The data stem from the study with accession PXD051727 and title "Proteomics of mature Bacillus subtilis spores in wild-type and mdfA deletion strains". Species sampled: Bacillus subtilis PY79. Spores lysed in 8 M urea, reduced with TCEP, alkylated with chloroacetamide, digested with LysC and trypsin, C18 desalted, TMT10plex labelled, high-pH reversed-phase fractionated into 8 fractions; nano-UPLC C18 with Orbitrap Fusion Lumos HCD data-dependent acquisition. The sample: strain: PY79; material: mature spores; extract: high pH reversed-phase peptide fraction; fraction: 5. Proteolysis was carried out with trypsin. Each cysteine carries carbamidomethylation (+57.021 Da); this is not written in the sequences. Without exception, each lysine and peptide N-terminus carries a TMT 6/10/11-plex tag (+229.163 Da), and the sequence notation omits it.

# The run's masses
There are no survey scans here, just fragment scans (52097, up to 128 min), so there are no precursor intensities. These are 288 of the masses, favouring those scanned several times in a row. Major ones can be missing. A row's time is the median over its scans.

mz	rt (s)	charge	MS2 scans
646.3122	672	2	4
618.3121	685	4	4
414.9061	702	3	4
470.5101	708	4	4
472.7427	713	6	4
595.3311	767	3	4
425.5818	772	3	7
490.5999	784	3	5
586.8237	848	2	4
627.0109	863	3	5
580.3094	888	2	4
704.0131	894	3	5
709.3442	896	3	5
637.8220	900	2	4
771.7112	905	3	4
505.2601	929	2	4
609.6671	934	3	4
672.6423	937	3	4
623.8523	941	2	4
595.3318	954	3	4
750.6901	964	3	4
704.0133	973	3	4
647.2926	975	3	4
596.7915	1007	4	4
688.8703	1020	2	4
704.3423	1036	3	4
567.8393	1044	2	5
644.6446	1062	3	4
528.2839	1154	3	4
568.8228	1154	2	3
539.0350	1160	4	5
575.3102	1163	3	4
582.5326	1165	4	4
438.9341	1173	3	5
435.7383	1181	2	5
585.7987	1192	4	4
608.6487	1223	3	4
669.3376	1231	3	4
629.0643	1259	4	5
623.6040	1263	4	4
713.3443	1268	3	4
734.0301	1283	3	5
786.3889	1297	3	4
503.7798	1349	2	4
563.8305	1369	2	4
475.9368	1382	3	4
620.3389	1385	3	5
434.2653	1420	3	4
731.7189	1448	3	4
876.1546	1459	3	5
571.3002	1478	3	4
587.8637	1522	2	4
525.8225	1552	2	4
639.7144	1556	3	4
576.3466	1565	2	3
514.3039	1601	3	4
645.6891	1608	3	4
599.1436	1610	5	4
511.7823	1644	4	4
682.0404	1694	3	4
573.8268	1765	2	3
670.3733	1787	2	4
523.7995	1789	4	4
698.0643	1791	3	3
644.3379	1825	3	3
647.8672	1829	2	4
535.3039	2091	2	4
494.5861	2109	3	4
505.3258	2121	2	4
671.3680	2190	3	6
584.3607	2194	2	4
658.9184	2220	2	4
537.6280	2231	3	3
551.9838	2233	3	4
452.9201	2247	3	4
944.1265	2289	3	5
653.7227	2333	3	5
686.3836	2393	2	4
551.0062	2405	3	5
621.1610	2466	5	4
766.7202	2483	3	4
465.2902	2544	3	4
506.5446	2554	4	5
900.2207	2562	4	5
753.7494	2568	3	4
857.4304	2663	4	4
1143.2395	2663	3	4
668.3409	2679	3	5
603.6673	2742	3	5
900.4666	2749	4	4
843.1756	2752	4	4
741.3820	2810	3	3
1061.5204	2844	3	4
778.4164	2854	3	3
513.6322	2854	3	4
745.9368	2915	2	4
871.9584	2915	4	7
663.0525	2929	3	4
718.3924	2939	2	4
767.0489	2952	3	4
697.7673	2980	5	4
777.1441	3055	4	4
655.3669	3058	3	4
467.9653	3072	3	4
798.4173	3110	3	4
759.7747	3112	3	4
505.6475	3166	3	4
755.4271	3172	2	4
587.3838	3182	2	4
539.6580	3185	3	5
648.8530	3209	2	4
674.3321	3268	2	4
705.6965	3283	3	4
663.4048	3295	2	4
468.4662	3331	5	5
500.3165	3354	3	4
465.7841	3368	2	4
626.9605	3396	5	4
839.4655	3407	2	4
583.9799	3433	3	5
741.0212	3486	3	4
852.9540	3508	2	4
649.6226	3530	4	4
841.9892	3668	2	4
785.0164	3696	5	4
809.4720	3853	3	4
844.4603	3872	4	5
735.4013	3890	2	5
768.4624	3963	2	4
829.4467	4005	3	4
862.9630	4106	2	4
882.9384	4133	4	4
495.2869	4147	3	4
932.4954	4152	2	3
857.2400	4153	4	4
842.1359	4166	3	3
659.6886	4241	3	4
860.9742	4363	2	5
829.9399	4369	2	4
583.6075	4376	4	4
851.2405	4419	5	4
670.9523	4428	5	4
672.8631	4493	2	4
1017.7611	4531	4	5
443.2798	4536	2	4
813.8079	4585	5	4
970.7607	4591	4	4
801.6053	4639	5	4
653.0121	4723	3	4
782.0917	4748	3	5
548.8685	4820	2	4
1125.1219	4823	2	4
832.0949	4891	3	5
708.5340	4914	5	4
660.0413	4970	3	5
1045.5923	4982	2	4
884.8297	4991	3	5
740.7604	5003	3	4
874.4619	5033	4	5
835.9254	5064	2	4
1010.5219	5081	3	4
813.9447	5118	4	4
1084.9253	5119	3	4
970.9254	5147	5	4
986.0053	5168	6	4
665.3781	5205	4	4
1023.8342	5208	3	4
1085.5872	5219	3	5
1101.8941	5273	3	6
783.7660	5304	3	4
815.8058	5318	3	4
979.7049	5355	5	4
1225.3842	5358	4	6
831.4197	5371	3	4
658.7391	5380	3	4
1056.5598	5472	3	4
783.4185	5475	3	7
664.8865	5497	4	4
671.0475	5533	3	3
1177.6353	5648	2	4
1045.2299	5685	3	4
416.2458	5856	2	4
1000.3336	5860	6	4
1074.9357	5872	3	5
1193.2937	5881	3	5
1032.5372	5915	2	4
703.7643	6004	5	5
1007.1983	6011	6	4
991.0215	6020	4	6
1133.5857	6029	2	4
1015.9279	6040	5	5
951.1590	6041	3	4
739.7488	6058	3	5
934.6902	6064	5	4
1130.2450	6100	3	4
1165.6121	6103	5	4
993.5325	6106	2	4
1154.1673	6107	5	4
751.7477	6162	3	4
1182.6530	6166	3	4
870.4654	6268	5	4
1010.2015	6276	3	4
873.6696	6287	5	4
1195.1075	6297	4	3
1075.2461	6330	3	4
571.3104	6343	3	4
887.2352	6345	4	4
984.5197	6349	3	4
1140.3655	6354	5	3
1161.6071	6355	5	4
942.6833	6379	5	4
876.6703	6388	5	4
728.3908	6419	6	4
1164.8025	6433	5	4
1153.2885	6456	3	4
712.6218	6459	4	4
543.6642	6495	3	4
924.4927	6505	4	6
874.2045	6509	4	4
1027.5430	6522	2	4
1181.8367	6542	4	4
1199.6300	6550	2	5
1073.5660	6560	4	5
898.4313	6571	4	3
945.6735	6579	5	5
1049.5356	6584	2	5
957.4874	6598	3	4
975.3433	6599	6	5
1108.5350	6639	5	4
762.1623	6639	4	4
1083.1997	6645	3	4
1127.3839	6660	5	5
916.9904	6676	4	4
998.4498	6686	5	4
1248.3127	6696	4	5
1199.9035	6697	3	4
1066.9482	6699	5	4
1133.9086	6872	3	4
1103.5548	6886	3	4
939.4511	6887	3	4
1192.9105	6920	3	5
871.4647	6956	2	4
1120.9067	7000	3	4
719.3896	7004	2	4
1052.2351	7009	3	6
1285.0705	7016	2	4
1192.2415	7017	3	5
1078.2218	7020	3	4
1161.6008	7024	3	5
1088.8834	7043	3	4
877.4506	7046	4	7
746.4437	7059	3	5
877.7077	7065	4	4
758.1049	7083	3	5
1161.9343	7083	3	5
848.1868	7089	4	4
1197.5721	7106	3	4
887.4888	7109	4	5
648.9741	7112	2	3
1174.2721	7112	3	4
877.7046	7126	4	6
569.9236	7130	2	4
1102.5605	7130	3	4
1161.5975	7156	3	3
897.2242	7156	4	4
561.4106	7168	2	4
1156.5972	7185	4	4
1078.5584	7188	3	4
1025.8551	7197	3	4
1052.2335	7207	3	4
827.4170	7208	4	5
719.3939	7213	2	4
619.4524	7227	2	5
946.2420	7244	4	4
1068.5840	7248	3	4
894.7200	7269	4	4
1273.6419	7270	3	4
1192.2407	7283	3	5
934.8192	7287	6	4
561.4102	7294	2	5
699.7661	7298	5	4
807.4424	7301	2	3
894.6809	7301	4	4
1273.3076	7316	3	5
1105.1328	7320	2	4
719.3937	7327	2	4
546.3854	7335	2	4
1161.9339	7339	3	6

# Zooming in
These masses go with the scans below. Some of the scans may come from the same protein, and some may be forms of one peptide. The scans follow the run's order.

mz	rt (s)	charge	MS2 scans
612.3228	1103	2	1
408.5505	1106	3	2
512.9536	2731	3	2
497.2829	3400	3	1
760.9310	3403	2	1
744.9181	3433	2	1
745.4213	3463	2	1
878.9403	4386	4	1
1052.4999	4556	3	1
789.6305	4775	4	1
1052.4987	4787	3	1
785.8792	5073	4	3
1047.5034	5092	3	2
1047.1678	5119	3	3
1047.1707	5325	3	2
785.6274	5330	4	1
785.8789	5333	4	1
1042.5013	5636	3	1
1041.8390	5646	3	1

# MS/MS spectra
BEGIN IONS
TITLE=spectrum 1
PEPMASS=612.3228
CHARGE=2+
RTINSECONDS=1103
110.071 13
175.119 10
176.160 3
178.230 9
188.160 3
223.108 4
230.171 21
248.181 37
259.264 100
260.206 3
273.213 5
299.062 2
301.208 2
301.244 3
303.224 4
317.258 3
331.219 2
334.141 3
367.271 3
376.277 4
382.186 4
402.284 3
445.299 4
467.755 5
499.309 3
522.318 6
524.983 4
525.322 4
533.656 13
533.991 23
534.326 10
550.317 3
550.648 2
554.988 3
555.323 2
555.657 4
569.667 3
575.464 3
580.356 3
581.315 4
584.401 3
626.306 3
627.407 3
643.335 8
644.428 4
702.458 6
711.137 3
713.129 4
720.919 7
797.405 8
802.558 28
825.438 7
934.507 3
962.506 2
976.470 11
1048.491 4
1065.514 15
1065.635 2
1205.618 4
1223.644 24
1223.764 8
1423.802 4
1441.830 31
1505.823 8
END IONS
Putative IDs:
  SYTPFHSR (prob. 0.90)
From: Protein CotJA (cotJA, Q45536)
Peak assignments:
| m/z | ion |
|---|---|
| 110.071 | imm(H) |
| 175.119 | y1 |
| 230.171 | tag ion |
| 382.186 | y3-NH3 |
| 581.315 | b3 |
| 626.306 | y5-NH3 |
| 643.335 | y5 |
| 825.438 | b5 |
| 934.507 | a6 |
| 962.506 | b6 |
| 1223.644 | precursor |

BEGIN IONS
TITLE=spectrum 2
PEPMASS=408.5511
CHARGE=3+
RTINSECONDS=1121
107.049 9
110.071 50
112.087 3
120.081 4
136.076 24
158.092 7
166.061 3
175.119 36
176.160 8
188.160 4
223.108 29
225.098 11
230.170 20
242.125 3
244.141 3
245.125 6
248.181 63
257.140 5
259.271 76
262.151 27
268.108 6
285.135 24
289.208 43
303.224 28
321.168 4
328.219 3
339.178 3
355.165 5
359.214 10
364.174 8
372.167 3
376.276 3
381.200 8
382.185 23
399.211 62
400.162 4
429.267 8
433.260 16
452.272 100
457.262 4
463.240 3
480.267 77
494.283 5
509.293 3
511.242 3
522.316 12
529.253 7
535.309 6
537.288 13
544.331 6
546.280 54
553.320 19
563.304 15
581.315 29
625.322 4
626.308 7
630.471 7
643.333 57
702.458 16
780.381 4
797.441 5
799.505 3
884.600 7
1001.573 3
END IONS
Same neutral mass as scan 1, in a different charge state and at about the same time. Recurring here: scan 1's b3, y1 and y5.
Putative IDs:
  SYTPFHSR (prob. 0.99)
From: Protein CotJA (cotJA, Q45536)
Peak assignments:
| m/z | ion |
|---|---|
| 110.071 | imm(H) |
| 112.087 | imm(R-NH3) |
| 120.081 | imm(F) |
| 136.076 | imm(Y) |
| 158.092 | y1-NH3 |
| 175.119 | y1 |
| 225.098 | internal HS |
| 230.170 | tag ion |
| 244.141 | y2-H2O |
| 245.125 | y2-NH3 |
| 257.140 | internal FH-CO |
| 262.151 | y2 |
| 285.135 | internal FH |
| 289.208 | a1 |
| 372.167 | internal FHS |
| 381.200 | y3-H2O |
| 382.185 | y3-NH3 |
| 399.211 | y3 |
| 452.272 | a2 |
| 480.267 | b2 |
| 529.253 | y4-NH3 |
| 546.280 | y4 |
| 553.320 | a3 |
| 563.304 | b3-H2O |
| 581.315 | b3 |
| 625.322 | y5-H2O |
| 626.308 | y5-NH3 |
| 643.333 | y5 |

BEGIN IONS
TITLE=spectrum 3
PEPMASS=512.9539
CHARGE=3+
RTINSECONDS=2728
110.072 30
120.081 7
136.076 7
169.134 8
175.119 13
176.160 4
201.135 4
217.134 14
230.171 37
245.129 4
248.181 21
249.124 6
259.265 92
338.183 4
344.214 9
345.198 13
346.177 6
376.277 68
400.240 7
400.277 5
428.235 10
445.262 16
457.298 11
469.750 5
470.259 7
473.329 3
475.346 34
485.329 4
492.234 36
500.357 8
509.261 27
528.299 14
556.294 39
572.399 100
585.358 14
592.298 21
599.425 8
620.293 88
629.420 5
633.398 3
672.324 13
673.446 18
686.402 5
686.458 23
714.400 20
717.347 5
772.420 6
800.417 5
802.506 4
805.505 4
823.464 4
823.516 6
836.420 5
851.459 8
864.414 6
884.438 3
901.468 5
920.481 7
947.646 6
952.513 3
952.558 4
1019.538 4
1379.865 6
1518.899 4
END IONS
Putative IDs:
  DM[Oxidation]QPFTPVK (prob. 0.99)
From: Protein CotJA (cotJA, Q45536)
Peak assignments:
| m/z | ion |
|---|---|
| 120.081 | imm(F) |
| 217.134 | internal PF-CO |
| 230.171 | tag ion |
| 245.129 | internal PF |
| 249.124 | internal FT |
| 345.198 | b1 |
| 346.177 | internal PFT |
| 376.277 | y1 |
| 428.235 | b2-CH4SO |
| 475.346 | y2 |
| 492.234 | b2 |
| 556.294 | b3-CH4SO |
| 572.399 | y3 |
| 592.298 | a3 |
| 620.293 | b3 |
| 673.446 | y4 |
| 717.347 | b4 |
| 800.417 | b5-CH4SO |
| 802.506 | y5-H2O |
| 836.420 | a5 |
| 864.414 | b5 |
| 901.468 | b6-CH4SO |

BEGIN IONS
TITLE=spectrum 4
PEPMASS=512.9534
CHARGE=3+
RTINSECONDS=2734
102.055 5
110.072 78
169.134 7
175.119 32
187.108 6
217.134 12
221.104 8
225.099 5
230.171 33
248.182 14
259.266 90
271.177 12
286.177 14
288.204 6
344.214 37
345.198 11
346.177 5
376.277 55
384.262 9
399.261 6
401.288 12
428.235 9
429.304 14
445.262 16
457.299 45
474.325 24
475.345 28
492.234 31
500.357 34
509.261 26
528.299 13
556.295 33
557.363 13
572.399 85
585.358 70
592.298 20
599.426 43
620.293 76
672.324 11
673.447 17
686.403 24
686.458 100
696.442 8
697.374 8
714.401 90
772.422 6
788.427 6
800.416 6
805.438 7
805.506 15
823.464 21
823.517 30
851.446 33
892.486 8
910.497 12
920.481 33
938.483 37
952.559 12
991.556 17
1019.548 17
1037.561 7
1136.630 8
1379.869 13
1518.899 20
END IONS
Same precursor as scan 3 and at about the same time. Recurring here: scan 3's b1, b2, b3, y1, y2, y3 and y4.
Putative IDs:
  DM[Oxidation]QPFTPVK (prob. 0.99)
From: Protein CotJA (cotJA, Q45536)
Peak assignments:
| m/z | ion |
|---|---|
| 230.171 | tag ion |
| 345.198 | b1 |
| 346.177 | internal PFT |
| 376.277 | y1 |
| 428.235 | b2-CH4SO |
| 475.345 | y2 |
| 492.234 | b2 |
| 556.295 | b3-CH4SO |
| 572.399 | y3 |
| 592.298 | a3 |
| 620.293 | b3 |
| 673.447 | y4 |
| 800.416 | b5-CH4SO |

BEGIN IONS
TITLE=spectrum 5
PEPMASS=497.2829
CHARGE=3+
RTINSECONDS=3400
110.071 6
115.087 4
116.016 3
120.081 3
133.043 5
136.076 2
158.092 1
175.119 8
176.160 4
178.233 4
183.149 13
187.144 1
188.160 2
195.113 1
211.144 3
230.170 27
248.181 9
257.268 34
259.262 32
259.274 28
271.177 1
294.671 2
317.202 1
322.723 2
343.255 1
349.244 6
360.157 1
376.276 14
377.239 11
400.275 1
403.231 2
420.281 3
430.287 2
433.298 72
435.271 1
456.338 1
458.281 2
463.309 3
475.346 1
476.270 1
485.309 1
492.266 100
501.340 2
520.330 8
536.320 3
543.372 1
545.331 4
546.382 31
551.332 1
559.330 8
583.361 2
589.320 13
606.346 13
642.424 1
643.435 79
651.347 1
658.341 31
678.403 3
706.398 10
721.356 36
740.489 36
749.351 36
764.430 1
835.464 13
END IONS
Putative IDs:
  FDPCPPIGK isolated at M+1 (prob. 0.99)
From: Protein CotJA (cotJA, Q45536)
Peak assignments:
| m/z | ion |
|---|---|
| 120.081 | imm(F) |
| 133.043 | imm(C(cam)) |
| 183.149 | internal PI-CO |
| 195.113 | internal PP |
| 211.144 | internal PI |
| 230.170 | tag ion |
| 349.244 | a1 |
| 376.276 | y1 |
| 377.239 | b1 |
| 433.298 | y2 |
| 492.266 | b2 |
| 546.382 | y3 |
| 589.320 | b3 |
| 643.435 | y4 |
| 721.356 | a4 |
| 740.489 | y5 |
| 749.351 | b4 |

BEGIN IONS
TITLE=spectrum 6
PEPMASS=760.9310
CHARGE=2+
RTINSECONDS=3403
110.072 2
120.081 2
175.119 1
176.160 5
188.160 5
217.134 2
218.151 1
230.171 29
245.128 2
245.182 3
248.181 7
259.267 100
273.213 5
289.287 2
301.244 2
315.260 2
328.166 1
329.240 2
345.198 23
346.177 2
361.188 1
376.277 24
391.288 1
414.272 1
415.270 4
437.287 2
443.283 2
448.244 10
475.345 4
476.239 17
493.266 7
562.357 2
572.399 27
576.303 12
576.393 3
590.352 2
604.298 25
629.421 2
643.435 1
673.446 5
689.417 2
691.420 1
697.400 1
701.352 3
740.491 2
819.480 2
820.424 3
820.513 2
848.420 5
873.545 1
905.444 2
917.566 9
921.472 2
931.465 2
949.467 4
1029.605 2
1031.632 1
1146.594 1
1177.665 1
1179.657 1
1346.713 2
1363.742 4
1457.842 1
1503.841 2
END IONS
Relative to scan 4, this peptide measures about 15.99 Da lighter. Shared peaks include scan 4's b1, y1, y2, y3 and y4. Moved by the same mass: scan 4's b2 to 476.239, b3 to 604.298.
Putative IDs:
  DMQPFTPVK (prob. 0.99)
From: Protein CotJA (cotJA, Q45536)
Peak assignments:
| m/z | ion |
|---|---|
| 120.081 | imm(F) |
| 217.134 | internal PF-CO |
| 230.171 | tag ion |
| 245.128 | internal PF |
| 328.166 | internal PFT-H2O |
| 345.198 | b1 |
| 346.177 | internal PFT |
| 376.277 | y1 |
| 448.244 | a2 |
| 475.345 | y2 |
| 476.239 | b2 |
| 572.399 | y3 |
| 576.303 | a3 |
| 604.298 | b3 |
| 673.446 | y4 |
| 701.352 | b4 |
| 820.424 | a5 |
| 820.513 | y5 |
| 848.420 | b5 |
| 917.566 | y6 |
| 921.472 | a6 |
| 931.465 | b6-H2O |
| 949.467 | b6 |

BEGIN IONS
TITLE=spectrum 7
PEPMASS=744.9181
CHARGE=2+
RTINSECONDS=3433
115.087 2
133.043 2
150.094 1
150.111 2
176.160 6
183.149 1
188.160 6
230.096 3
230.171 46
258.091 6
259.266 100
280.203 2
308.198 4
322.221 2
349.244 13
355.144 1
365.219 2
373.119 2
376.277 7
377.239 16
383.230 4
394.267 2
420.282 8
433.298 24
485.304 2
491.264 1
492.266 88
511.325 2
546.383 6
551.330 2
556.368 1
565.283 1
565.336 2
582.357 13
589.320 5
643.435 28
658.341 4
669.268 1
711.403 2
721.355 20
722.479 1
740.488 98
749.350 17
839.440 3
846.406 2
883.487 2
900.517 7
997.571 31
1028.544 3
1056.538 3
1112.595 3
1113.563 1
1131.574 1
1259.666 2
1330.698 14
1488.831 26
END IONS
Putative IDs:
  FDPCPPIGK (prob. 0.99)
From: Protein CotJA (cotJA, Q45536)
Peak assignments:
| m/z | ion |
|---|---|
| 133.043 | imm(C(cam)) |
| 230.096 | internal PC-CO |
| 230.171 | tag ion |
| 258.091 | internal PC |
| 308.198 | internal PPI |
| 322.221 | y4++ |
| 349.244 | a1 |
| 355.144 | internal PCP |
| 365.219 | internal PPIG |
| 373.119 | internal DPC |
| 376.277 | y1 |
| 377.239 | b1 |
| 433.298 | y2 |
| 492.266 | b2 |
| 546.383 | y3 |
| 565.283 | internal PCPPI |
| 589.320 | b3 |
| 643.435 | y4 |
| 721.355 | a4 |
| 740.488 | y5 |
| 749.350 | b4 |
| 846.406 | b5 |
| 883.487 | y6-NH3 |
| 900.517 | y6 |
| 997.571 | y7 |
| 1028.544 | a7 |
| 1056.538 | b7 |
| 1112.595 | y8 |
| 1113.563 | b8 |
| 1488.831 | precursor |

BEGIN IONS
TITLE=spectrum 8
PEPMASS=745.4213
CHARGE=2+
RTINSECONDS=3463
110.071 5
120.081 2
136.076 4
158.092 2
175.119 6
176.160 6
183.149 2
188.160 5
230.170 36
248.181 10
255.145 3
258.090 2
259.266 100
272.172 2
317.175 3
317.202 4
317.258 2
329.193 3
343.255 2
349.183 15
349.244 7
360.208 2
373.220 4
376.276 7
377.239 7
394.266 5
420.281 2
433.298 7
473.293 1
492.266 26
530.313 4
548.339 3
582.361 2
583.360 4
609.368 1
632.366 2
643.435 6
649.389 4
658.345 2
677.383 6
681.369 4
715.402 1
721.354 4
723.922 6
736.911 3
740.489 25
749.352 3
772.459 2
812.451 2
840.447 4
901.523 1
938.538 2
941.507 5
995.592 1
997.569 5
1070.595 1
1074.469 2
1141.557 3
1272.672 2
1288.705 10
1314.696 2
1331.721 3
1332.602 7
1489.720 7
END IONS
Putative IDs:
  FDPCPPIGK isolated at M+1 (prob. 0.99)
From: Protein CotJA (cotJA, Q45536)
Peak assignments:
| m/z | ion |
|---|---|
| 120.081 | imm(F) |
| 230.170 | tag ion |
| 349.244 | a1 |
| 376.276 | y1 |
| 377.239 | b1 |
| 433.298 | y2 |
| 492.266 | b2 |
| 643.435 | y4 |
| 721.354 | a4 |
| 740.489 | y5 |
| 749.352 | b4 |
| 997.569 | y7 |

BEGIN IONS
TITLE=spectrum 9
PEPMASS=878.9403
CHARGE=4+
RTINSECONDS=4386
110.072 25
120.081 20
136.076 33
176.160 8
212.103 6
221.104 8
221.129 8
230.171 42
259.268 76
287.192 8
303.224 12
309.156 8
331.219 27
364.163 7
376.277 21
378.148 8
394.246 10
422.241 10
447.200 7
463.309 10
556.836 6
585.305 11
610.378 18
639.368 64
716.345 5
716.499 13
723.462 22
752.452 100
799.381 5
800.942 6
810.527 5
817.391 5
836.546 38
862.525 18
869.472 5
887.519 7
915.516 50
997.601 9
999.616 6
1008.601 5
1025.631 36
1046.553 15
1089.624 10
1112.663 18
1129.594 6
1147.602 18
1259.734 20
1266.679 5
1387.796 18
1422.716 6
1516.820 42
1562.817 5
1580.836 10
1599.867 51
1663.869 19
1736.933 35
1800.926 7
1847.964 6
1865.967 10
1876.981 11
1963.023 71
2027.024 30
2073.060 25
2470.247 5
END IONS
Putative IDs:
  TPPNLYMTFQPEHM[Oxidation]EQFSPM[Oxidation]EALRK (prob. 0.90)
From: Protein CotJA (cotJA, Q45536)
Peak assignments:
| m/z | ion |
|---|---|
| 110.072 | imm(H) |
| 120.081 | imm(F) |
| 136.076 | imm(Y) |
| 230.171 | tag ion |
| 303.224 | a1 |
| 309.156 | internal PPN |
| 331.219 | b1 |
| 364.163 | internal PEH |
| 376.277 | y1 |
| 422.241 | internal PPNL |
| 585.305 | internal PPNLY |
| 639.368 | b4 |
| 716.345 | internal PPNLYM |
| 716.499 | y4 |
| 752.452 | b5 |
| 887.519 | a6 |
| 915.516 | b6 |
| 1025.631 | y7-CH4SO |
| 1046.553 | b7 |
| 1089.624 | y7 |
| 1112.663 | y8-CH4SO |
| 1129.594 | b8-H2O |
| 1147.602 | b8 |
| 1259.734 | y9-CH4SO |
| 1387.796 | y10-CH4SO |
| 1562.817 | y11-H2O |
| 1580.836 | y11 |
| 1663.869 | y12-CH4SO |
| 1800.926 | y13-CH4SO |
| 2027.024 | y15-CH4SO |

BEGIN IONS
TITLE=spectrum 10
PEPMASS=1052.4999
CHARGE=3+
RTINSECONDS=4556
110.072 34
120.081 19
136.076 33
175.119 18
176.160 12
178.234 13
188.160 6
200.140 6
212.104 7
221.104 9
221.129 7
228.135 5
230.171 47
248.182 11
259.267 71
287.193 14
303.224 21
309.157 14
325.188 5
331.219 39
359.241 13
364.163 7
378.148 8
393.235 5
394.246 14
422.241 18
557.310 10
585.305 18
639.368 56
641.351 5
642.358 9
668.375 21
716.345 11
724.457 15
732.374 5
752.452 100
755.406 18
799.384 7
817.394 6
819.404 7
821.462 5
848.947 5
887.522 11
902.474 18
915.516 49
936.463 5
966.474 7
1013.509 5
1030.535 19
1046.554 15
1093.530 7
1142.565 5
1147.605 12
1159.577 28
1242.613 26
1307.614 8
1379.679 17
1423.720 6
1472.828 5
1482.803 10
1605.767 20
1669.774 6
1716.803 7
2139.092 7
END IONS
Against scan 9, the neutral mass is about 357.25 Da lighter. The peaks in common include scan 9's b1, b4, b5, b6, b7 and b8. Moved by the same mass: that scan's y4 to 359.241 (y3 here), y7 to 732.374 (y6 here).
Putative IDs:
  TPPNLYMTFQPEHM[Oxidation]EQFSPM[Oxidation]EALR (prob. 0.90)
From: Protein CotJA (cotJA, Q45536)
Peak assignments:
| m/z | ion |
|---|---|
| 110.072 | imm(H) |
| 120.081 | imm(F) |
| 136.076 | imm(Y) |
| 175.119 | y1 |
| 200.140 | internal NL-CO |
| 212.104 | internal PN |
| 228.135 | internal NL |
| 230.171 | tag ion |
| 303.224 | a1 |
| 309.157 | y5-H2O++ |
| 325.188 | internal PNL |
| 331.219 | b1 |
| 359.241 | y3 |
| 364.163 | internal PEH |
| 422.241 | internal PPNL |
| 585.305 | internal PPNLY |
| 639.368 | b4 |
| 668.375 | y6-CH4SO |
| 716.345 | internal PPNLYM |
| 724.457 | a5 |
| 732.374 | y6 |
| 752.452 | b5 |
| 755.406 | y7-CH4SO |
| 819.404 | y7 |
| 887.522 | a6 |
| 902.474 | y8-CH4SO |
| 915.516 | b6 |
| 966.474 | y8 |
| 1030.535 | y9-CH4SO |
| 1046.554 | b7 |
| 1147.605 | b8 |
| 1159.577 | y10-CH4SO |
| 1669.774 | y14-CH4SO |

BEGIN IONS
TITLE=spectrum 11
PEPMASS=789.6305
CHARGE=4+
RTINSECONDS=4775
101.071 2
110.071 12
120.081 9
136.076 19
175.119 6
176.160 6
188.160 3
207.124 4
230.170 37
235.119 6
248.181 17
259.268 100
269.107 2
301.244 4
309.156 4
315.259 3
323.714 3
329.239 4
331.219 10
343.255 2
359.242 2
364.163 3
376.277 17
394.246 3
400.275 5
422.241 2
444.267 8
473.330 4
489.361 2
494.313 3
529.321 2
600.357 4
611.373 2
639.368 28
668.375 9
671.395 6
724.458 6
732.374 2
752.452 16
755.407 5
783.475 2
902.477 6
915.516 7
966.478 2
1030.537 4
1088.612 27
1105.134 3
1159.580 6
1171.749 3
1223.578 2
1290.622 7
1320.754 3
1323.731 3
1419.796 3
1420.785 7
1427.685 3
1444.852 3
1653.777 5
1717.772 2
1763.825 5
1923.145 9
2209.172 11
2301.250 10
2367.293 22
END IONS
The same neutral mass as scan 10, at another charge, but 4 min later. A modification may sit on another residue here, which would move the fragments between the two sites. The peaks in common include scan 10's b1, b4, b5, b6, y1, y3, y6 and y8.
Putative IDs:
  TPPNLYM[Oxidation]TFQPEHMEQFSPM[Oxidation]EALR (prob. 0.75)
  TPPNLYMTFQPEHM[Oxidation]EQFSPM[Oxidation]EALR (prob. 0.10)
From: Protein CotJA (cotJA, Q45536)
Peak assignments, taking the likeliest candidate:
| m/z | ion |
|---|---|
| 101.071 | imm(Q) |
| 110.071 | imm(H) |
| 120.081 | imm(F) |
| 136.076 | imm(Y) |
| 175.119 | y1 |
| 230.170 | tag ion |
| 309.156 | y5-H2O++ |
| 331.219 | b1 |
| 359.242 | y3 |
| 364.163 | internal PEH |
| 400.275 | a2 |
| 422.241 | internal PPNL |
| 611.373 | a4 |
| 639.368 | b4 |
| 668.375 | y6-CH4SO |
| 724.458 | a5 |
| 732.374 | y6 |
| 752.452 | b5 |
| 755.407 | y7-CH4SO |
| 902.477 | y8-CH4SO |
| 915.516 | b6 |
| 966.478 | y8 |
| 1030.537 | y9-CH4SO |
| 1159.580 | y10-CH4SO |
| 1223.578 | y10 |
| 1290.622 | y11-CH4SO |
| 1427.685 | y12-CH4SO |
| 1653.777 | y14-CH4SO |
| 1717.772 | y14 |

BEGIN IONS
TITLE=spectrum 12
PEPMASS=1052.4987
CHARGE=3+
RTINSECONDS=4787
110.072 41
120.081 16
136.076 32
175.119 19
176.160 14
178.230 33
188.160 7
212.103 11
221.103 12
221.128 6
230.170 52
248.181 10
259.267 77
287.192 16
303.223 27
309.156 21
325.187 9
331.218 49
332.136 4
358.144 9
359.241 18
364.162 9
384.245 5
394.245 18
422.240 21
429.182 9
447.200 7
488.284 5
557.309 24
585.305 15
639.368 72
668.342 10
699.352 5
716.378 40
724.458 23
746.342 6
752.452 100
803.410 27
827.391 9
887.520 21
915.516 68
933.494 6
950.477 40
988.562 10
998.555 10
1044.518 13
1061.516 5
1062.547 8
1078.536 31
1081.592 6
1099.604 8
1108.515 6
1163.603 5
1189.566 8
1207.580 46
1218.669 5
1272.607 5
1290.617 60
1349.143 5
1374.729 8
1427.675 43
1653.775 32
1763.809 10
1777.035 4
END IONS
Same precursor as scan 10, but 4 min later. A modification may sit on another residue here, which would move the fragments between the two sites. Recurring here: that scan's b1, b4, b5, b6, y1 and y3.
Putative IDs:
  TPPNLYM[Oxidation]TFQPEHM[Oxidation]EQFSPMEALR (prob. 0.99)
From: Protein CotJA (cotJA, Q45536)
Peak assignments:
| m/z | ion |
|---|---|
| 110.072 | imm(H) |
| 120.081 | imm(F) |
| 136.076 | imm(Y) |
| 175.119 | y1 |
| 212.103 | internal PN |
| 230.170 | tag ion |
| 303.223 | a1 |
| 309.156 | internal PPN |
| 325.187 | internal PNL |
| 331.218 | b1 |
| 358.144 | internal PME |
| 359.241 | y3 |
| 364.162 | internal PEH |
| 422.240 | internal PPNL |
| 429.182 | internal PMEA |
| 488.284 | y4 |
| 585.305 | internal PPNLY |
| 639.368 | b4 |
| 699.352 | y6-NH3 |
| 716.378 | y6 |
| 724.458 | a5 |
| 746.342 | y12++ |
| 752.452 | b5 |
| 803.410 | y7 |
| 887.520 | a6 |
| 915.516 | b6 |
| 950.477 | y8 |
| 998.555 | b7-CH4SO |
| 1061.516 | y9-NH3 |
| 1062.547 | b7 |
| 1078.536 | y9 |
| 1099.604 | b8-CH4SO |
| 1163.603 | b8 |
| 1189.566 | y10-H2O |
| 1207.580 | y10 |
| 1290.617 | y11-CH4SO |
| 1374.729 | b10-CH4SO |
| 1427.675 | y12-CH4SO |
| 1653.775 | y14-CH4SO |

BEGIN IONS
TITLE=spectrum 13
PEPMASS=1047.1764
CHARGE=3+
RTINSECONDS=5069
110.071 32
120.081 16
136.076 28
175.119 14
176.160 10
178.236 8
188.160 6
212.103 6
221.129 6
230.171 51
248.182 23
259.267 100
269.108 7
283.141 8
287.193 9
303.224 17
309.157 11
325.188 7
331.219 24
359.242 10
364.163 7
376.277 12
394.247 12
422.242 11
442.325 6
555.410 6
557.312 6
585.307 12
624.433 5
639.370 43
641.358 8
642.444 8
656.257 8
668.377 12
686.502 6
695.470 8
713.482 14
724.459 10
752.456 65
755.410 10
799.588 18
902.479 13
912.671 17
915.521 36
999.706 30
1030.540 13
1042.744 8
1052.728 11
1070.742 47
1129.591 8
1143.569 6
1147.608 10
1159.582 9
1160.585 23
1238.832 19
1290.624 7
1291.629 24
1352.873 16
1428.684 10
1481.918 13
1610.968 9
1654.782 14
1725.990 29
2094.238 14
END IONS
Against scan 12, the neutral mass is about 15.97 Da lighter. The peaks in common include scan 12's b1, b4, b5, b6, y1 and y3.
Putative IDs:
  TPPNLYMTFQPEHM[Oxidation]EQFSPMEALR (prob. 0.55)
  TPPNLYMTFQPEHMEQFSPM[Oxidation]EALR (prob. 0.35)
From: Protein CotJA (cotJA, Q45536)
Peak assignments, taking the likeliest candidate:
| m/z | ion |
|---|---|
| 110.071 | imm(H) |
| 120.081 | imm(F) |
| 136.076 | imm(Y) |
| 175.119 | y1 |
| 230.171 | tag ion |
| 303.224 | a1 |
| 309.157 | internal PPN |
| 325.188 | internal PNL |
| 331.219 | b1 |
| 359.242 | y3 |
| 364.163 | internal PEH |
| 422.242 | internal PPNL |
| 585.307 | internal PPNLY |
| 639.370 | b4 |
| 724.459 | a5 |
| 752.456 | b5 |
| 915.521 | b6 |
| 1129.591 | b8-H2O |
| 1147.608 | b8 |
| 1290.624 | y11-CH4SO |

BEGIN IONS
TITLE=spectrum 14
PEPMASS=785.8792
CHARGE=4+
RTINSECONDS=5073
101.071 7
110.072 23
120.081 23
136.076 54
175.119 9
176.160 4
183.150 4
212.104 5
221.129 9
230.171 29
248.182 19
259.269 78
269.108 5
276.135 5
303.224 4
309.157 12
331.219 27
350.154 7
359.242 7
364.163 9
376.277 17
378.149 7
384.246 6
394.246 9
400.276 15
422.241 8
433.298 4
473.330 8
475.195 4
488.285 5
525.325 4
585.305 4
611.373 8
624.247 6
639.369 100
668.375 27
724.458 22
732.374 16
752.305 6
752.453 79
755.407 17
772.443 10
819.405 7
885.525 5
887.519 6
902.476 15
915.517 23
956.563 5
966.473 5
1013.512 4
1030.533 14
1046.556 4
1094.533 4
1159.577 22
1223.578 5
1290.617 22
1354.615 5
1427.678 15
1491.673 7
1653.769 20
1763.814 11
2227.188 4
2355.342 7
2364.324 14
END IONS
Putative IDs:
  TPPNLYMTFQPEHMEQFSPM[Oxidation]EALR isolated at M+1 (prob. 0.98)
From: Protein CotJA (cotJA, Q45536)
Peak assignments:
| m/z | ion |
|---|---|
| 101.071 | imm(Q) |
| 110.072 | imm(H) |
| 120.081 | imm(F) |
| 136.076 | imm(Y) |
| 175.119 | y1 |
| 212.104 | internal PN |
| 230.171 | tag ion |
| 269.108 | internal HM |
| 276.135 | internal FQ |
| 303.224 | a1 |
| 309.157 | y5-H2O++ |
| 331.219 | b1 |
| 359.242 | y3 |
| 364.163 | internal PEH |
| 400.276 | a2 |
| 422.241 | internal PPNL |
| 488.285 | y4 |
| 525.325 | b3 |
| 585.305 | internal PPNLY |
| 611.373 | a4 |
| 624.247 | internal PEHME |
| 639.369 | b4 |
| 668.375 | y6-CH4SO |
| 724.458 | a5 |
| 732.374 | y6 |
| 752.305 | internal PEHMEQ |
| 752.453 | b5 |
| 755.407 | y7-CH4SO |
| 819.405 | y7 |
| 887.519 | a6 |
| 902.476 | y8-CH4SO |
| 915.517 | b6 |
| 966.473 | y8 |
| 1030.533 | y9-CH4SO |
| 1046.556 | b7 |
| 1094.533 | y9 |
| 1159.577 | y10-CH4SO |
| 1223.578 | y10 |
| 1290.617 | y11-CH4SO |
| 1354.615 | y11 |
| 1427.678 | y12-CH4SO |
| 1491.673 | y12 |
| 1653.769 | y14-CH4SO |

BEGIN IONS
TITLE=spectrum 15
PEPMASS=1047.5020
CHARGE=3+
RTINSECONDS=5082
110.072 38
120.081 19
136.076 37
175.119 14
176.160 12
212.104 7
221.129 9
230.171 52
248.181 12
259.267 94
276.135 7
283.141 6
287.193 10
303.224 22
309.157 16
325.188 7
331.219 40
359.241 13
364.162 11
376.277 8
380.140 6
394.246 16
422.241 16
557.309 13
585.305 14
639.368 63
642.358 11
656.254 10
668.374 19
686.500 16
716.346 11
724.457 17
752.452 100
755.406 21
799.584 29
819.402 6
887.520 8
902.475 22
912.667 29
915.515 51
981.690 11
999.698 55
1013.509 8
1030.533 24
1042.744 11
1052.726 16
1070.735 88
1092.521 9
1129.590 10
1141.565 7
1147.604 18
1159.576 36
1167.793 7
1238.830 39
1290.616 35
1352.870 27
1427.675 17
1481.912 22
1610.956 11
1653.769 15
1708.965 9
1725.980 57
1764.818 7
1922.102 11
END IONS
Putative IDs:
  TPPNLYMTFQPEHMEQFSPM[Oxidation]EALR isolated at M+1 (prob. 0.75)
  TPPNLYMTFQPEHM[Oxidation]EQFSPMEALR isolated at M+1 (prob. 0.15)
From: Protein CotJA (cotJA, Q45536)
Peak assignments, taking the likeliest candidate:
| m/z | ion |
|---|---|
| 110.072 | imm(H) |
| 120.081 | imm(F) |
| 136.076 | imm(Y) |
| 175.119 | y1 |
| 230.171 | tag ion |
| 303.224 | a1 |
| 309.157 | y5-H2O++ |
| 325.188 | internal PNL |
| 331.219 | b1 |
| 359.241 | y3 |
| 364.162 | internal PEH |
| 422.241 | internal PPNL |
| 585.305 | internal PPNLY |
| 639.368 | b4 |
| 668.374 | y6-CH4SO |
| 716.346 | internal PPNLYM |
| 724.457 | a5 |
| 752.452 | b5 |
| 755.406 | y7-CH4SO |
| 819.402 | y7 |
| 887.520 | a6 |
| 902.475 | y8-CH4SO |
| 915.515 | b6 |
| 1030.533 | y9-CH4SO |
| 1129.590 | b8-H2O |
| 1147.604 | b8 |
| 1159.576 | y10-CH4SO |
| 1290.616 | y11-CH4SO |
| 1427.675 | y12-CH4SO |
| 1653.769 | y14-CH4SO |

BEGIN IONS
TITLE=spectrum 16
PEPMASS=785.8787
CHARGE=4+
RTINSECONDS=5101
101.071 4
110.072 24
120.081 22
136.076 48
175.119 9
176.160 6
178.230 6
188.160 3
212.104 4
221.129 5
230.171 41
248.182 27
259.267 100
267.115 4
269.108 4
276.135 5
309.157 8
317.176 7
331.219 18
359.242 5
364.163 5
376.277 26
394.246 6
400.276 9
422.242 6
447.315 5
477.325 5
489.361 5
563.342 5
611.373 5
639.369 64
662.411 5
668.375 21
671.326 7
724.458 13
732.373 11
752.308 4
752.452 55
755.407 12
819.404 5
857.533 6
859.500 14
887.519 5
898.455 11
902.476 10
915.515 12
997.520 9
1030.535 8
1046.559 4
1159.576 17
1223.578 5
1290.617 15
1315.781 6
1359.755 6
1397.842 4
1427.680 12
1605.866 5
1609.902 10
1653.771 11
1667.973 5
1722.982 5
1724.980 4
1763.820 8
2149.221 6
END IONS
Putative IDs:
  TPPNLYMTFQPEHMEQFSPM[Oxidation]EALR isolated at M+1 (prob. 0.90)
From: Protein CotJA (cotJA, Q45536)
Peak assignments:
| m/z | ion |
|---|---|
| 101.071 | imm(Q) |
| 110.072 | imm(H) |
| 120.081 | imm(F) |
| 136.076 | imm(Y) |
| 175.119 | y1 |
| 230.171 | tag ion |
| 309.157 | y5-H2O++ |
| 331.219 | b1 |
| 359.242 | y3 |
| 364.163 | internal PEH |
| 400.276 | a2 |
| 422.242 | internal PPNL |
| 611.373 | a4 |
| 639.369 | b4 |
| 668.375 | y6-CH4SO |
| 724.458 | a5 |
| 732.373 | y6 |
| 752.308 | internal PEHMEQ |
| 752.452 | b5 |
| 755.407 | y7-CH4SO |
| 819.404 | y7 |
| 887.519 | a6 |
| 902.476 | y8-CH4SO |
| 915.515 | b6 |
| 1030.535 | y9-CH4SO |
| 1046.559 | b7 |
| 1159.576 | y10-CH4SO |
| 1223.578 | y10 |
| 1290.617 | y11-CH4SO |
| 1427.680 | y12-CH4SO |
| 1653.771 | y14-CH4SO |

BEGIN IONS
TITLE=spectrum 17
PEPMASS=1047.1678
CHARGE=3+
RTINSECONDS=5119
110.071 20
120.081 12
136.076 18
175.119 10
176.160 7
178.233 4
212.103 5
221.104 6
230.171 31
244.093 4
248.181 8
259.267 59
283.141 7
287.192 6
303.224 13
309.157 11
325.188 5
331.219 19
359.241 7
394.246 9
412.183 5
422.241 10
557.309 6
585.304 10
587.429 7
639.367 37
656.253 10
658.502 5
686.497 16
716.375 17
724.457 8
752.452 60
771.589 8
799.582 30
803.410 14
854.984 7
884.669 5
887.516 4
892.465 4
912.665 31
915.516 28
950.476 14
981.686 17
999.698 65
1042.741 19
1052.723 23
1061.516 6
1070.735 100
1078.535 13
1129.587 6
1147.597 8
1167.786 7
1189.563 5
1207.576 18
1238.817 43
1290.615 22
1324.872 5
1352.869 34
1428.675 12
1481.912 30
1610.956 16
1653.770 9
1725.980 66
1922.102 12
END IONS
Relative to scan 12, the neutral mass is about 15.99 Da lighter. The peaks in common include scan 12's b6, y1, y3, y6, y7, y8, y9 and y10. Shifted by that mass: scan 12's b8 to 1147.597.
Putative IDs:
  TPPNLYMTFQPEHM[Oxidation]EQFSPMEALR (prob. 0.98)
From: Protein CotJA (cotJA, Q45536)
Peak assignments:
| m/z | ion |
|---|---|
| 110.071 | imm(H) |
| 120.081 | imm(F) |
| 136.076 | imm(Y) |
| 175.119 | y1 |
| 230.171 | tag ion |
| 303.224 | a1 |
| 309.157 | internal PPN |
| 325.188 | internal PNL |
| 331.219 | b1 |
| 359.241 | y3 |
| 422.241 | internal PPNL |
| 585.304 | internal PPNLY |
| 639.367 | b4 |
| 716.375 | y6 |
| 724.457 | a5 |
| 752.452 | b5 |
| 803.410 | y7 |
| 887.516 | a6 |
| 915.516 | b6 |
| 950.476 | y8 |
| 1061.516 | y9-NH3 |
| 1078.535 | y9 |
| 1129.587 | b8-H2O |
| 1147.597 | b8 |
| 1189.563 | y10-H2O |
| 1207.576 | y10 |
| 1290.615 | y11-CH4SO |
| 1653.770 | y14-CH4SO |

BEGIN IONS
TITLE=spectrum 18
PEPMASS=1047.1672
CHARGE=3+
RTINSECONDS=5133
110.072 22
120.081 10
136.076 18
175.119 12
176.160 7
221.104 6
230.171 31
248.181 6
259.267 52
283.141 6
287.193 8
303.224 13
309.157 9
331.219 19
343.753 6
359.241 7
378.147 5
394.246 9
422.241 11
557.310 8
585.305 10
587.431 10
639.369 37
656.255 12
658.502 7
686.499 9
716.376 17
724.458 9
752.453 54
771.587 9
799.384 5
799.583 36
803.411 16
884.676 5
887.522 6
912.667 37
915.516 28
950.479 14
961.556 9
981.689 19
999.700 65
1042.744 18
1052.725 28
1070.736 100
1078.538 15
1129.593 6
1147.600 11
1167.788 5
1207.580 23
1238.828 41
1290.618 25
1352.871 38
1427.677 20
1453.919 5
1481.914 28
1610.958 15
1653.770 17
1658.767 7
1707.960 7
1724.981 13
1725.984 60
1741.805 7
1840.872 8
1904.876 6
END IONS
Same precursor as scan 17 and at about the same time. Shared peaks include that scan's b8, y1, y3, y6, y7, y8, y9 and y10.
Putative IDs:
  TPPNLYMTFQPEHM[Oxidation]EQFSPMEALR (prob. 0.98)
From: Protein CotJA (cotJA, Q45536)
Peak assignments:
| m/z | ion |
|---|---|
| 110.072 | imm(H) |
| 120.081 | imm(F) |
| 136.076 | imm(Y) |
| 175.119 | y1 |
| 230.171 | tag ion |
| 303.224 | a1 |
| 309.157 | internal PPN |
| 331.219 | b1 |
| 359.241 | y3 |
| 422.241 | internal PPNL |
| 585.305 | internal PPNLY |
| 639.369 | b4 |
| 716.376 | y6 |
| 724.458 | a5 |
| 752.453 | b5 |
| 803.411 | y7 |
| 887.522 | a6 |
| 915.516 | b6 |
| 950.479 | y8 |
| 1078.538 | y9 |
| 1129.593 | b8-H2O |
| 1147.600 | b8 |
| 1207.580 | y10 |
| 1290.618 | y11-CH4SO |
| 1427.677 | y12-CH4SO |
| 1653.770 | y14-CH4SO |

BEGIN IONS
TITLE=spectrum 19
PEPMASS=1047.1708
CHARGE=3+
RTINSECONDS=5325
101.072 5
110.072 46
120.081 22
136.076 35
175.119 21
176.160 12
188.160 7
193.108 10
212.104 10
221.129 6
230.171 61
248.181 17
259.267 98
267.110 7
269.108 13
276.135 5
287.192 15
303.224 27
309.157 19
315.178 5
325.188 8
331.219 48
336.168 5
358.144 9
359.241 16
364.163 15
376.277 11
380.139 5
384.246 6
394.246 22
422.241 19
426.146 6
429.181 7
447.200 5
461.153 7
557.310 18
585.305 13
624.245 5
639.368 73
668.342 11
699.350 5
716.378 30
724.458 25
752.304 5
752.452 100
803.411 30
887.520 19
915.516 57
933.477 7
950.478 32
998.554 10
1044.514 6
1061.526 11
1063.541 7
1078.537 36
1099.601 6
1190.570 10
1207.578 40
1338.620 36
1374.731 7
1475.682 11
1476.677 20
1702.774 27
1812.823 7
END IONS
Same precursor as scan 17, but 3 min later. A modification may sit on another residue here, which would move the fragments between the two sites. Recurring here: that scan's b6, y1, y3, y6, y7, y8, y9 and y10.
Putative IDs:
  TPPNLYM[Oxidation]TFQPEHMEQFSPMEALR (prob. 0.99)
From: Protein CotJA (cotJA, Q45536)
Peak assignments:
| m/z | ion |
|---|---|
| 101.072 | imm(Q) |
| 110.072 | imm(H) |
| 120.081 | imm(F) |
| 136.076 | imm(Y) |
| 175.119 | y1 |
| 212.104 | internal PN |
| 230.171 | tag ion |
| 267.110 | internal EH |
| 269.108 | internal HM |
| 276.135 | internal FQ |
| 303.224 | a1 |
| 309.157 | internal PPN |
| 325.188 | internal PNL |
| 331.219 | b1 |
| 358.144 | internal PME |
| 359.241 | y3 |
| 364.163 | internal PEH |
| 422.241 | internal PPNL |
| 429.181 | internal PMEA |
| 585.305 | internal PPNLY |
| 624.245 | internal PEHME |
| 639.368 | b4 |
| 699.350 | y6-NH3 |
| 716.378 | y6 |
| 724.458 | a5 |
| 752.304 | internal PEHMEQ |
| 752.452 | b5 |
| 803.411 | y7 |
| 887.520 | a6 |
| 915.516 | b6 |
| 950.478 | y8 |
| 998.554 | b7-CH4SO |
| 1078.537 | y9 |
| 1099.601 | b8-CH4SO |
| 1207.578 | y10 |
| 1338.620 | y11 |
| 1374.731 | b10-CH4SO |
| 1475.682 | y12 |
| 1476.677 | y12 isotope |
| 1812.823 | y15-NH3 |

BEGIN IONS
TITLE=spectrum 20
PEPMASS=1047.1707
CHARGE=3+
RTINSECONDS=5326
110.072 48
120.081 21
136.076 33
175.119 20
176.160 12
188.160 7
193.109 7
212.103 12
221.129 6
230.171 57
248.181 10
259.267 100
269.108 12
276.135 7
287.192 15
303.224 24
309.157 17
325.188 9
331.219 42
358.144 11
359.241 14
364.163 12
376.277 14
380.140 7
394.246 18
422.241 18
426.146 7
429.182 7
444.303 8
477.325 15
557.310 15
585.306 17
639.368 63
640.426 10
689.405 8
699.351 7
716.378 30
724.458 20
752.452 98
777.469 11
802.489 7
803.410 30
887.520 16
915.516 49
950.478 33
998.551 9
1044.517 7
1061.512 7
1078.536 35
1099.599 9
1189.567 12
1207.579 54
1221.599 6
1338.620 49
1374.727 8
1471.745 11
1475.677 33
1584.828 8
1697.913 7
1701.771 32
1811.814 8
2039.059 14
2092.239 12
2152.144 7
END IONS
The same precursor as scan 19 and at about the same time. Shared peaks include scan 19's y3, y6, y7, y8, y9, y10, y11 and y12.
Putative IDs:
  TPPNLYM[Oxidation]TFQPEHMEQFSPMEALR (prob. 0.99)
From: Protein CotJA (cotJA, Q45536)
Peak assignments:
| m/z | ion |
|---|---|
| 110.072 | imm(H) |
| 120.081 | imm(F) |
| 136.076 | imm(Y) |
| 175.119 | y1 |
| 212.103 | internal PN |
| 230.171 | tag ion |
| 269.108 | internal HM |
| 276.135 | internal FQ |
| 303.224 | a1 |
| 309.157 | internal PPN |
| 325.188 | internal PNL |
| 331.219 | b1 |
| 358.144 | internal PME |
| 359.241 | y3 |
| 364.163 | internal PEH |
| 422.241 | internal PPNL |
| 429.182 | internal PMEA |
| 585.306 | internal PPNLY |
| 639.368 | b4 |
| 699.351 | y6-NH3 |
| 716.378 | y6 |
| 724.458 | a5 |
| 752.452 | b5 |
| 803.410 | y7 |
| 887.520 | a6 |
| 915.516 | b6 |
| 950.478 | y8 |
| 998.551 | b7-CH4SO |
| 1061.512 | y9-NH3 |
| 1078.536 | y9 |
| 1099.599 | b8-CH4SO |
| 1189.567 | y10-H2O |
| 1207.579 | y10 |
| 1338.620 | y11 |
| 1374.727 | b10-CH4SO |
| 1475.677 | y12 |
| 1701.771 | y14 |
| 1811.814 | y15-H2O |

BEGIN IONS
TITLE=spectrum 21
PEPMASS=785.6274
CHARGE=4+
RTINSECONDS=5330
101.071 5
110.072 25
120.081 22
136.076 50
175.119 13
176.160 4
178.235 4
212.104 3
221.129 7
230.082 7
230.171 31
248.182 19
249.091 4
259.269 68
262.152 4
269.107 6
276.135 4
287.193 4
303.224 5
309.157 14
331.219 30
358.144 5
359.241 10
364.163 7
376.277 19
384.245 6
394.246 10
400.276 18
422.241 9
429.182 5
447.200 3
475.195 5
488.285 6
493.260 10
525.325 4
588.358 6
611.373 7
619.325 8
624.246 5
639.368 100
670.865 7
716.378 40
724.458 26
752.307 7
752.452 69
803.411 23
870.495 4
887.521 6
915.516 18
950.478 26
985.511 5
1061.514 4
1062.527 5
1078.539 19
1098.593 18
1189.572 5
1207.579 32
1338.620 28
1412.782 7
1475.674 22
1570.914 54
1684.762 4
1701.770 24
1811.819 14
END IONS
The same neutral mass as scan 18, at another charge, but 3 min later. A modification may sit on another residue here, which would move the fragments between the two sites. Shared peaks include scan 18's b6, y1, y3, y6, y7, y8, y9 and y10.
Putative IDs:
  TPPNLYM[Oxidation]TFQPEHMEQFSPMEALR (prob. 0.99)
From: Protein CotJA (cotJA, Q45536)
Peak assignments:
| m/z | ion |
|---|---|
| 101.071 | imm(Q) |
| 110.072 | imm(H) |
| 120.081 | imm(F) |
| 136.076 | imm(Y) |
| 175.119 | y1 |
| 212.104 | internal PN |
| 230.171 | tag ion |
| 249.091 | internal M[Oxidation]T |
| 269.107 | internal HM |
| 276.135 | internal FQ |
| 303.224 | a1 |
| 309.157 | internal PPN |
| 331.219 | b1 |
| 358.144 | internal PME |
| 359.241 | y3 |
| 364.163 | internal PEH |
| 400.276 | a2 |
| 422.241 | internal PPNL |
| 429.182 | internal PMEA |
| 488.285 | y4 |
| 525.325 | b3 |
| 611.373 | a4 |
| 619.325 | y5 |
| 624.246 | internal PEHME |
| 639.368 | b4 |
| 716.378 | y6 |
| 724.458 | a5 |
| 752.307 | internal PEHMEQ |
| 752.452 | b5 |
| 803.411 | y7 |
| 887.521 | a6 |
| 915.516 | b6 |
| 950.478 | y8 |
| 1061.514 | y9-NH3 |
| 1078.539 | y9 |
| 1189.572 | y10-H2O |
| 1207.579 | y10 |
| 1338.620 | y11 |
| 1475.674 | y12 |
| 1684.762 | y14-NH3 |
| 1701.770 | y14 |
| 1811.819 | y15-H2O |

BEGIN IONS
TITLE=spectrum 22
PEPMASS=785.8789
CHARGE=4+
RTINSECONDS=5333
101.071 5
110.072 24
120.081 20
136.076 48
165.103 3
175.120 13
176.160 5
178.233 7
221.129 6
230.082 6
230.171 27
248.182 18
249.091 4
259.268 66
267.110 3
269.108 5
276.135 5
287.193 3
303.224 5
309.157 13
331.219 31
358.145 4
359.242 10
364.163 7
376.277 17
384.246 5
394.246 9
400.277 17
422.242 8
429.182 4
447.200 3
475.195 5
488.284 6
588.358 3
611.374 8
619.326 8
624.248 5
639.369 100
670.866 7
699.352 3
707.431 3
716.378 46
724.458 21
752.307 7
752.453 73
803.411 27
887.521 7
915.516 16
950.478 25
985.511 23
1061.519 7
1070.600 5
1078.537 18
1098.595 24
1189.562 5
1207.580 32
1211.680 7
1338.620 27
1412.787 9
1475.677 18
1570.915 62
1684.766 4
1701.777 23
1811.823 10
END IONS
Putative IDs:
  TPPNLYM[Oxidation]TFQPEHMEQFSPMEALR isolated at M+1 (prob. 0.99)
From: Protein CotJA (cotJA, Q45536)
Peak assignments:
| m/z | ion |
|---|---|
| 101.071 | imm(Q) |
| 110.072 | imm(H) |
| 120.081 | imm(F) |
| 136.076 | imm(Y) |
| 175.120 | y1 |
| 230.171 | tag ion |
| 249.091 | internal M[Oxidation]T |
| 267.110 | internal EH |
| 269.108 | internal HM |
| 276.135 | internal FQ |
| 303.224 | a1 |
| 309.157 | internal PPN |
| 331.219 | b1 |
| 358.145 | internal PME |
| 359.242 | y3 |
| 364.163 | internal PEH |
| 400.277 | a2 |
| 422.242 | internal PPNL |
| 429.182 | internal PMEA |
| 488.284 | y4 |
| 611.374 | a4 |
| 619.326 | y5 |
| 624.248 | internal PEHME |
| 639.369 | b4 |
| 699.352 | y6-NH3 |
| 716.378 | y6 |
| 724.458 | a5 |
| 752.307 | internal PEHMEQ |
| 752.453 | b5 |
| 803.411 | y7 |
| 887.521 | a6 |
| 915.516 | b6 |
| 950.478 | y8 |
| 1061.519 | y9-NH3 |
| 1078.537 | y9 |
| 1189.562 | y10-H2O |
| 1207.580 | y10 |
| 1338.620 | y11 |
| 1475.677 | y12 |
| 1701.777 | y14 |
| 1811.823 | y15-H2O |

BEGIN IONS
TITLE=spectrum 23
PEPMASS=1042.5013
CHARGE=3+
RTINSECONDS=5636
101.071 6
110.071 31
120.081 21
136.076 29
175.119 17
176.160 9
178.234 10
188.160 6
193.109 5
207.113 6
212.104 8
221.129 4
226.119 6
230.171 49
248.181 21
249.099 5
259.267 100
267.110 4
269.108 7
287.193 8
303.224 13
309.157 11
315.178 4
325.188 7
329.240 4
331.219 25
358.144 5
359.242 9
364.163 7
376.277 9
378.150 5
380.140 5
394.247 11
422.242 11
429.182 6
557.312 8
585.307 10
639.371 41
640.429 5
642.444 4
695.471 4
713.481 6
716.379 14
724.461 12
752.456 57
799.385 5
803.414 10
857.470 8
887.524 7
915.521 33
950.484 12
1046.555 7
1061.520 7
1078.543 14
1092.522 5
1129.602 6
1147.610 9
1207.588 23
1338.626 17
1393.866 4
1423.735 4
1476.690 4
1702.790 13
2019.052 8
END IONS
Putative IDs:
  TPPNLYMTFQPEHMEQFSPMEALR isolated at M+2 (prob. 0.65)
  TPPNLYMTFQ[Deamidated]PEHMEQFSPMEALR isolated at M+1 (prob. 0.30)
From: Protein CotJA (cotJA, Q45536)
Peak assignments, taking the likeliest candidate:
| m/z | ion |
|---|---|
| 101.071 | imm(Q) |
| 110.071 | imm(H) |
| 120.081 | imm(F) |
| 136.076 | imm(Y) |
| 175.119 | y1 |
| 212.104 | internal PN |
| 226.119 | internal QP |
| 230.171 | tag ion |
| 249.099 | internal EH-H2O |
| 267.110 | internal EH |
| 269.108 | internal HM |
| 303.224 | a1 |
| 309.157 | internal PPN |
| 325.188 | internal PNL |
| 331.219 | b1 |
| 358.144 | internal PME |
| 359.242 | y3 |
| 364.163 | internal PEH |
| 422.242 | internal PPNL |
| 429.182 | internal PMEA |
| 585.307 | internal PPNLY |
| 639.371 | b4 |
| 716.379 | y6 |
| 724.461 | a5 |
| 752.456 | b5 |
| 803.414 | y7 |
| 887.524 | a6 |
| 915.521 | b6 |
| 950.484 | y8 |
| 1046.555 | b7 |
| 1061.520 | y9-NH3 |
| 1078.543 | y9 |
| 1129.602 | b8-H2O |
| 1147.610 | b8 |
| 1207.588 | y10 |
| 1338.626 | y11 |

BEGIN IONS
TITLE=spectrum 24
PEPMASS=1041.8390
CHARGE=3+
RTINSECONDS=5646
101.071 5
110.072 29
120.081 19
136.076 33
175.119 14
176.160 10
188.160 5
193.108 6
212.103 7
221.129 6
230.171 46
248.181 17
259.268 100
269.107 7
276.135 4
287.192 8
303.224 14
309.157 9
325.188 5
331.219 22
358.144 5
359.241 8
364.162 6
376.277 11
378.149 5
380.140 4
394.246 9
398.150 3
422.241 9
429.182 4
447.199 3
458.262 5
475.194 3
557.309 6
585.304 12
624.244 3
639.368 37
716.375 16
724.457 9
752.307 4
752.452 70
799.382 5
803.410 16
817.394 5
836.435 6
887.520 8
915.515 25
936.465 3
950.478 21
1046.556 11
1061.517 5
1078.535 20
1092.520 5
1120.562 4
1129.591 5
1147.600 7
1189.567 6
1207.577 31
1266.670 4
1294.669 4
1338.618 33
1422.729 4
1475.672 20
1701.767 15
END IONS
Against scan 18, this peptide measures about 15.98 Da lighter. Recurring here: that scan's b8, y1, y3, y6, y7, y8, y9 and y10.
Putative IDs:
  TPPNLYMTFQPEHMEQFSPMEALR (prob. 0.99)
From: Protein CotJA (cotJA, Q45536)
Peak assignments:
| m/z | ion |
|---|---|
| 101.071 | imm(Q) |
| 110.072 | imm(H) |
| 120.081 | imm(F) |
| 136.076 | imm(Y) |
| 175.119 | y1 |
| 212.103 | internal PN |
| 230.171 | tag ion |
| 269.107 | internal HM |
| 276.135 | internal FQ |
| 303.224 | a1 |
| 309.157 | internal PPN |
| 325.188 | internal PNL |
| 331.219 | b1 |
| 358.144 | internal PME |
| 359.241 | y3 |
| 364.162 | internal PEH |
| 380.140 | internal EHM-H2O |
| 398.150 | internal EHM |
| 422.241 | internal PPNL |
| 429.182 | internal PMEA |
| 585.304 | internal PPNLY |
| 624.244 | internal PEHME |
| 639.368 | b4 |
| 716.375 | y6 |
| 724.457 | a5 |
| 752.307 | internal PEHMEQ |
| 752.452 | b5 |
| 803.410 | y7 |
| 887.520 | a6 |
| 915.515 | b6 |
| 950.478 | y8 |
| 1046.556 | b7 |
| 1061.517 | y9-NH3 |
| 1078.535 | y9 |
| 1129.591 | b8-H2O |
| 1147.600 | b8 |
| 1189.567 | y10-H2O |
| 1207.577 | y10 |
| 1266.670 | a9 |
| 1294.669 | b9 |
| 1338.618 | y11 |
| 1422.729 | b10 |
| 1475.672 | y12 |
| 1701.767 | y14 |

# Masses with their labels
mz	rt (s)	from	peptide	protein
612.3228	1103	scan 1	SYTPFHSR	cotJA
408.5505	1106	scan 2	SYTPFHSR	cotJA
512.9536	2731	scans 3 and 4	DM[Oxidation]QPFTPVK	cotJA
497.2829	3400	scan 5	FDPCPPIGK isolated at M+1	cotJA
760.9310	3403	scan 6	DMQPFTPVK	cotJA
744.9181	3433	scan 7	FDPCPPIGK	cotJA
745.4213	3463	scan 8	FDPCPPIGK isolated at M+1	cotJA
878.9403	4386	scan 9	TPPNLYMTFQPEHM[Oxidation]EQFSPM[Oxidation]EALRK	cotJA
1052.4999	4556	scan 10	TPPNLYMTFQPEHM[Oxidation]EQFSPM[Oxidation]EALR	cotJA
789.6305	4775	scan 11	TPPNLYM[Oxidation]TFQPEHMEQFSPM[Oxidation]EALR (site uncertain)	cotJA
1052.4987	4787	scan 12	TPPNLYM[Oxidation]TFQPEHM[Oxidation]EQFSPMEALR	cotJA
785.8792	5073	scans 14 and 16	TPPNLYMTFQPEHMEQFSPM[Oxidation]EALR isolated at M+1	cotJA
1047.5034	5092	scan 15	TPPNLYMTFQPEHMEQFSPM[Oxidation]EALR isolated at M+1 (site uncertain)	cotJA
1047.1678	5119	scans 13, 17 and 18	TPPNLYMTFQPEHM[Oxidation]EQFSPMEALR	cotJA
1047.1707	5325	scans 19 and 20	TPPNLYM[Oxidation]TFQPEHMEQFSPMEALR	cotJA
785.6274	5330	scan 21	TPPNLYM[Oxidation]TFQPEHMEQFSPMEALR	cotJA
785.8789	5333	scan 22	TPPNLYM[Oxidation]TFQPEHMEQFSPMEALR isolated at M+1	cotJA
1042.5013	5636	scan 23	TPPNLYMTFQPEHMEQFSPMEALR isolated at M+2 (uncertain)	cotJA
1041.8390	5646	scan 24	TPPNLYMTFQPEHMEQFSPMEALR	cotJA

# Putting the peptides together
- Scans 1, 2, 3, 4, 5, 6, 7, 8, 9, 10, 11, 12, 13, 14, 15, 16, 17, 18, 19, 20, 21, 22, 23 and 24: 5 peptides of Protein CotJA (cotJA, Q45536). These scans cover residues 3-28 and 33-57 of its 82 residues.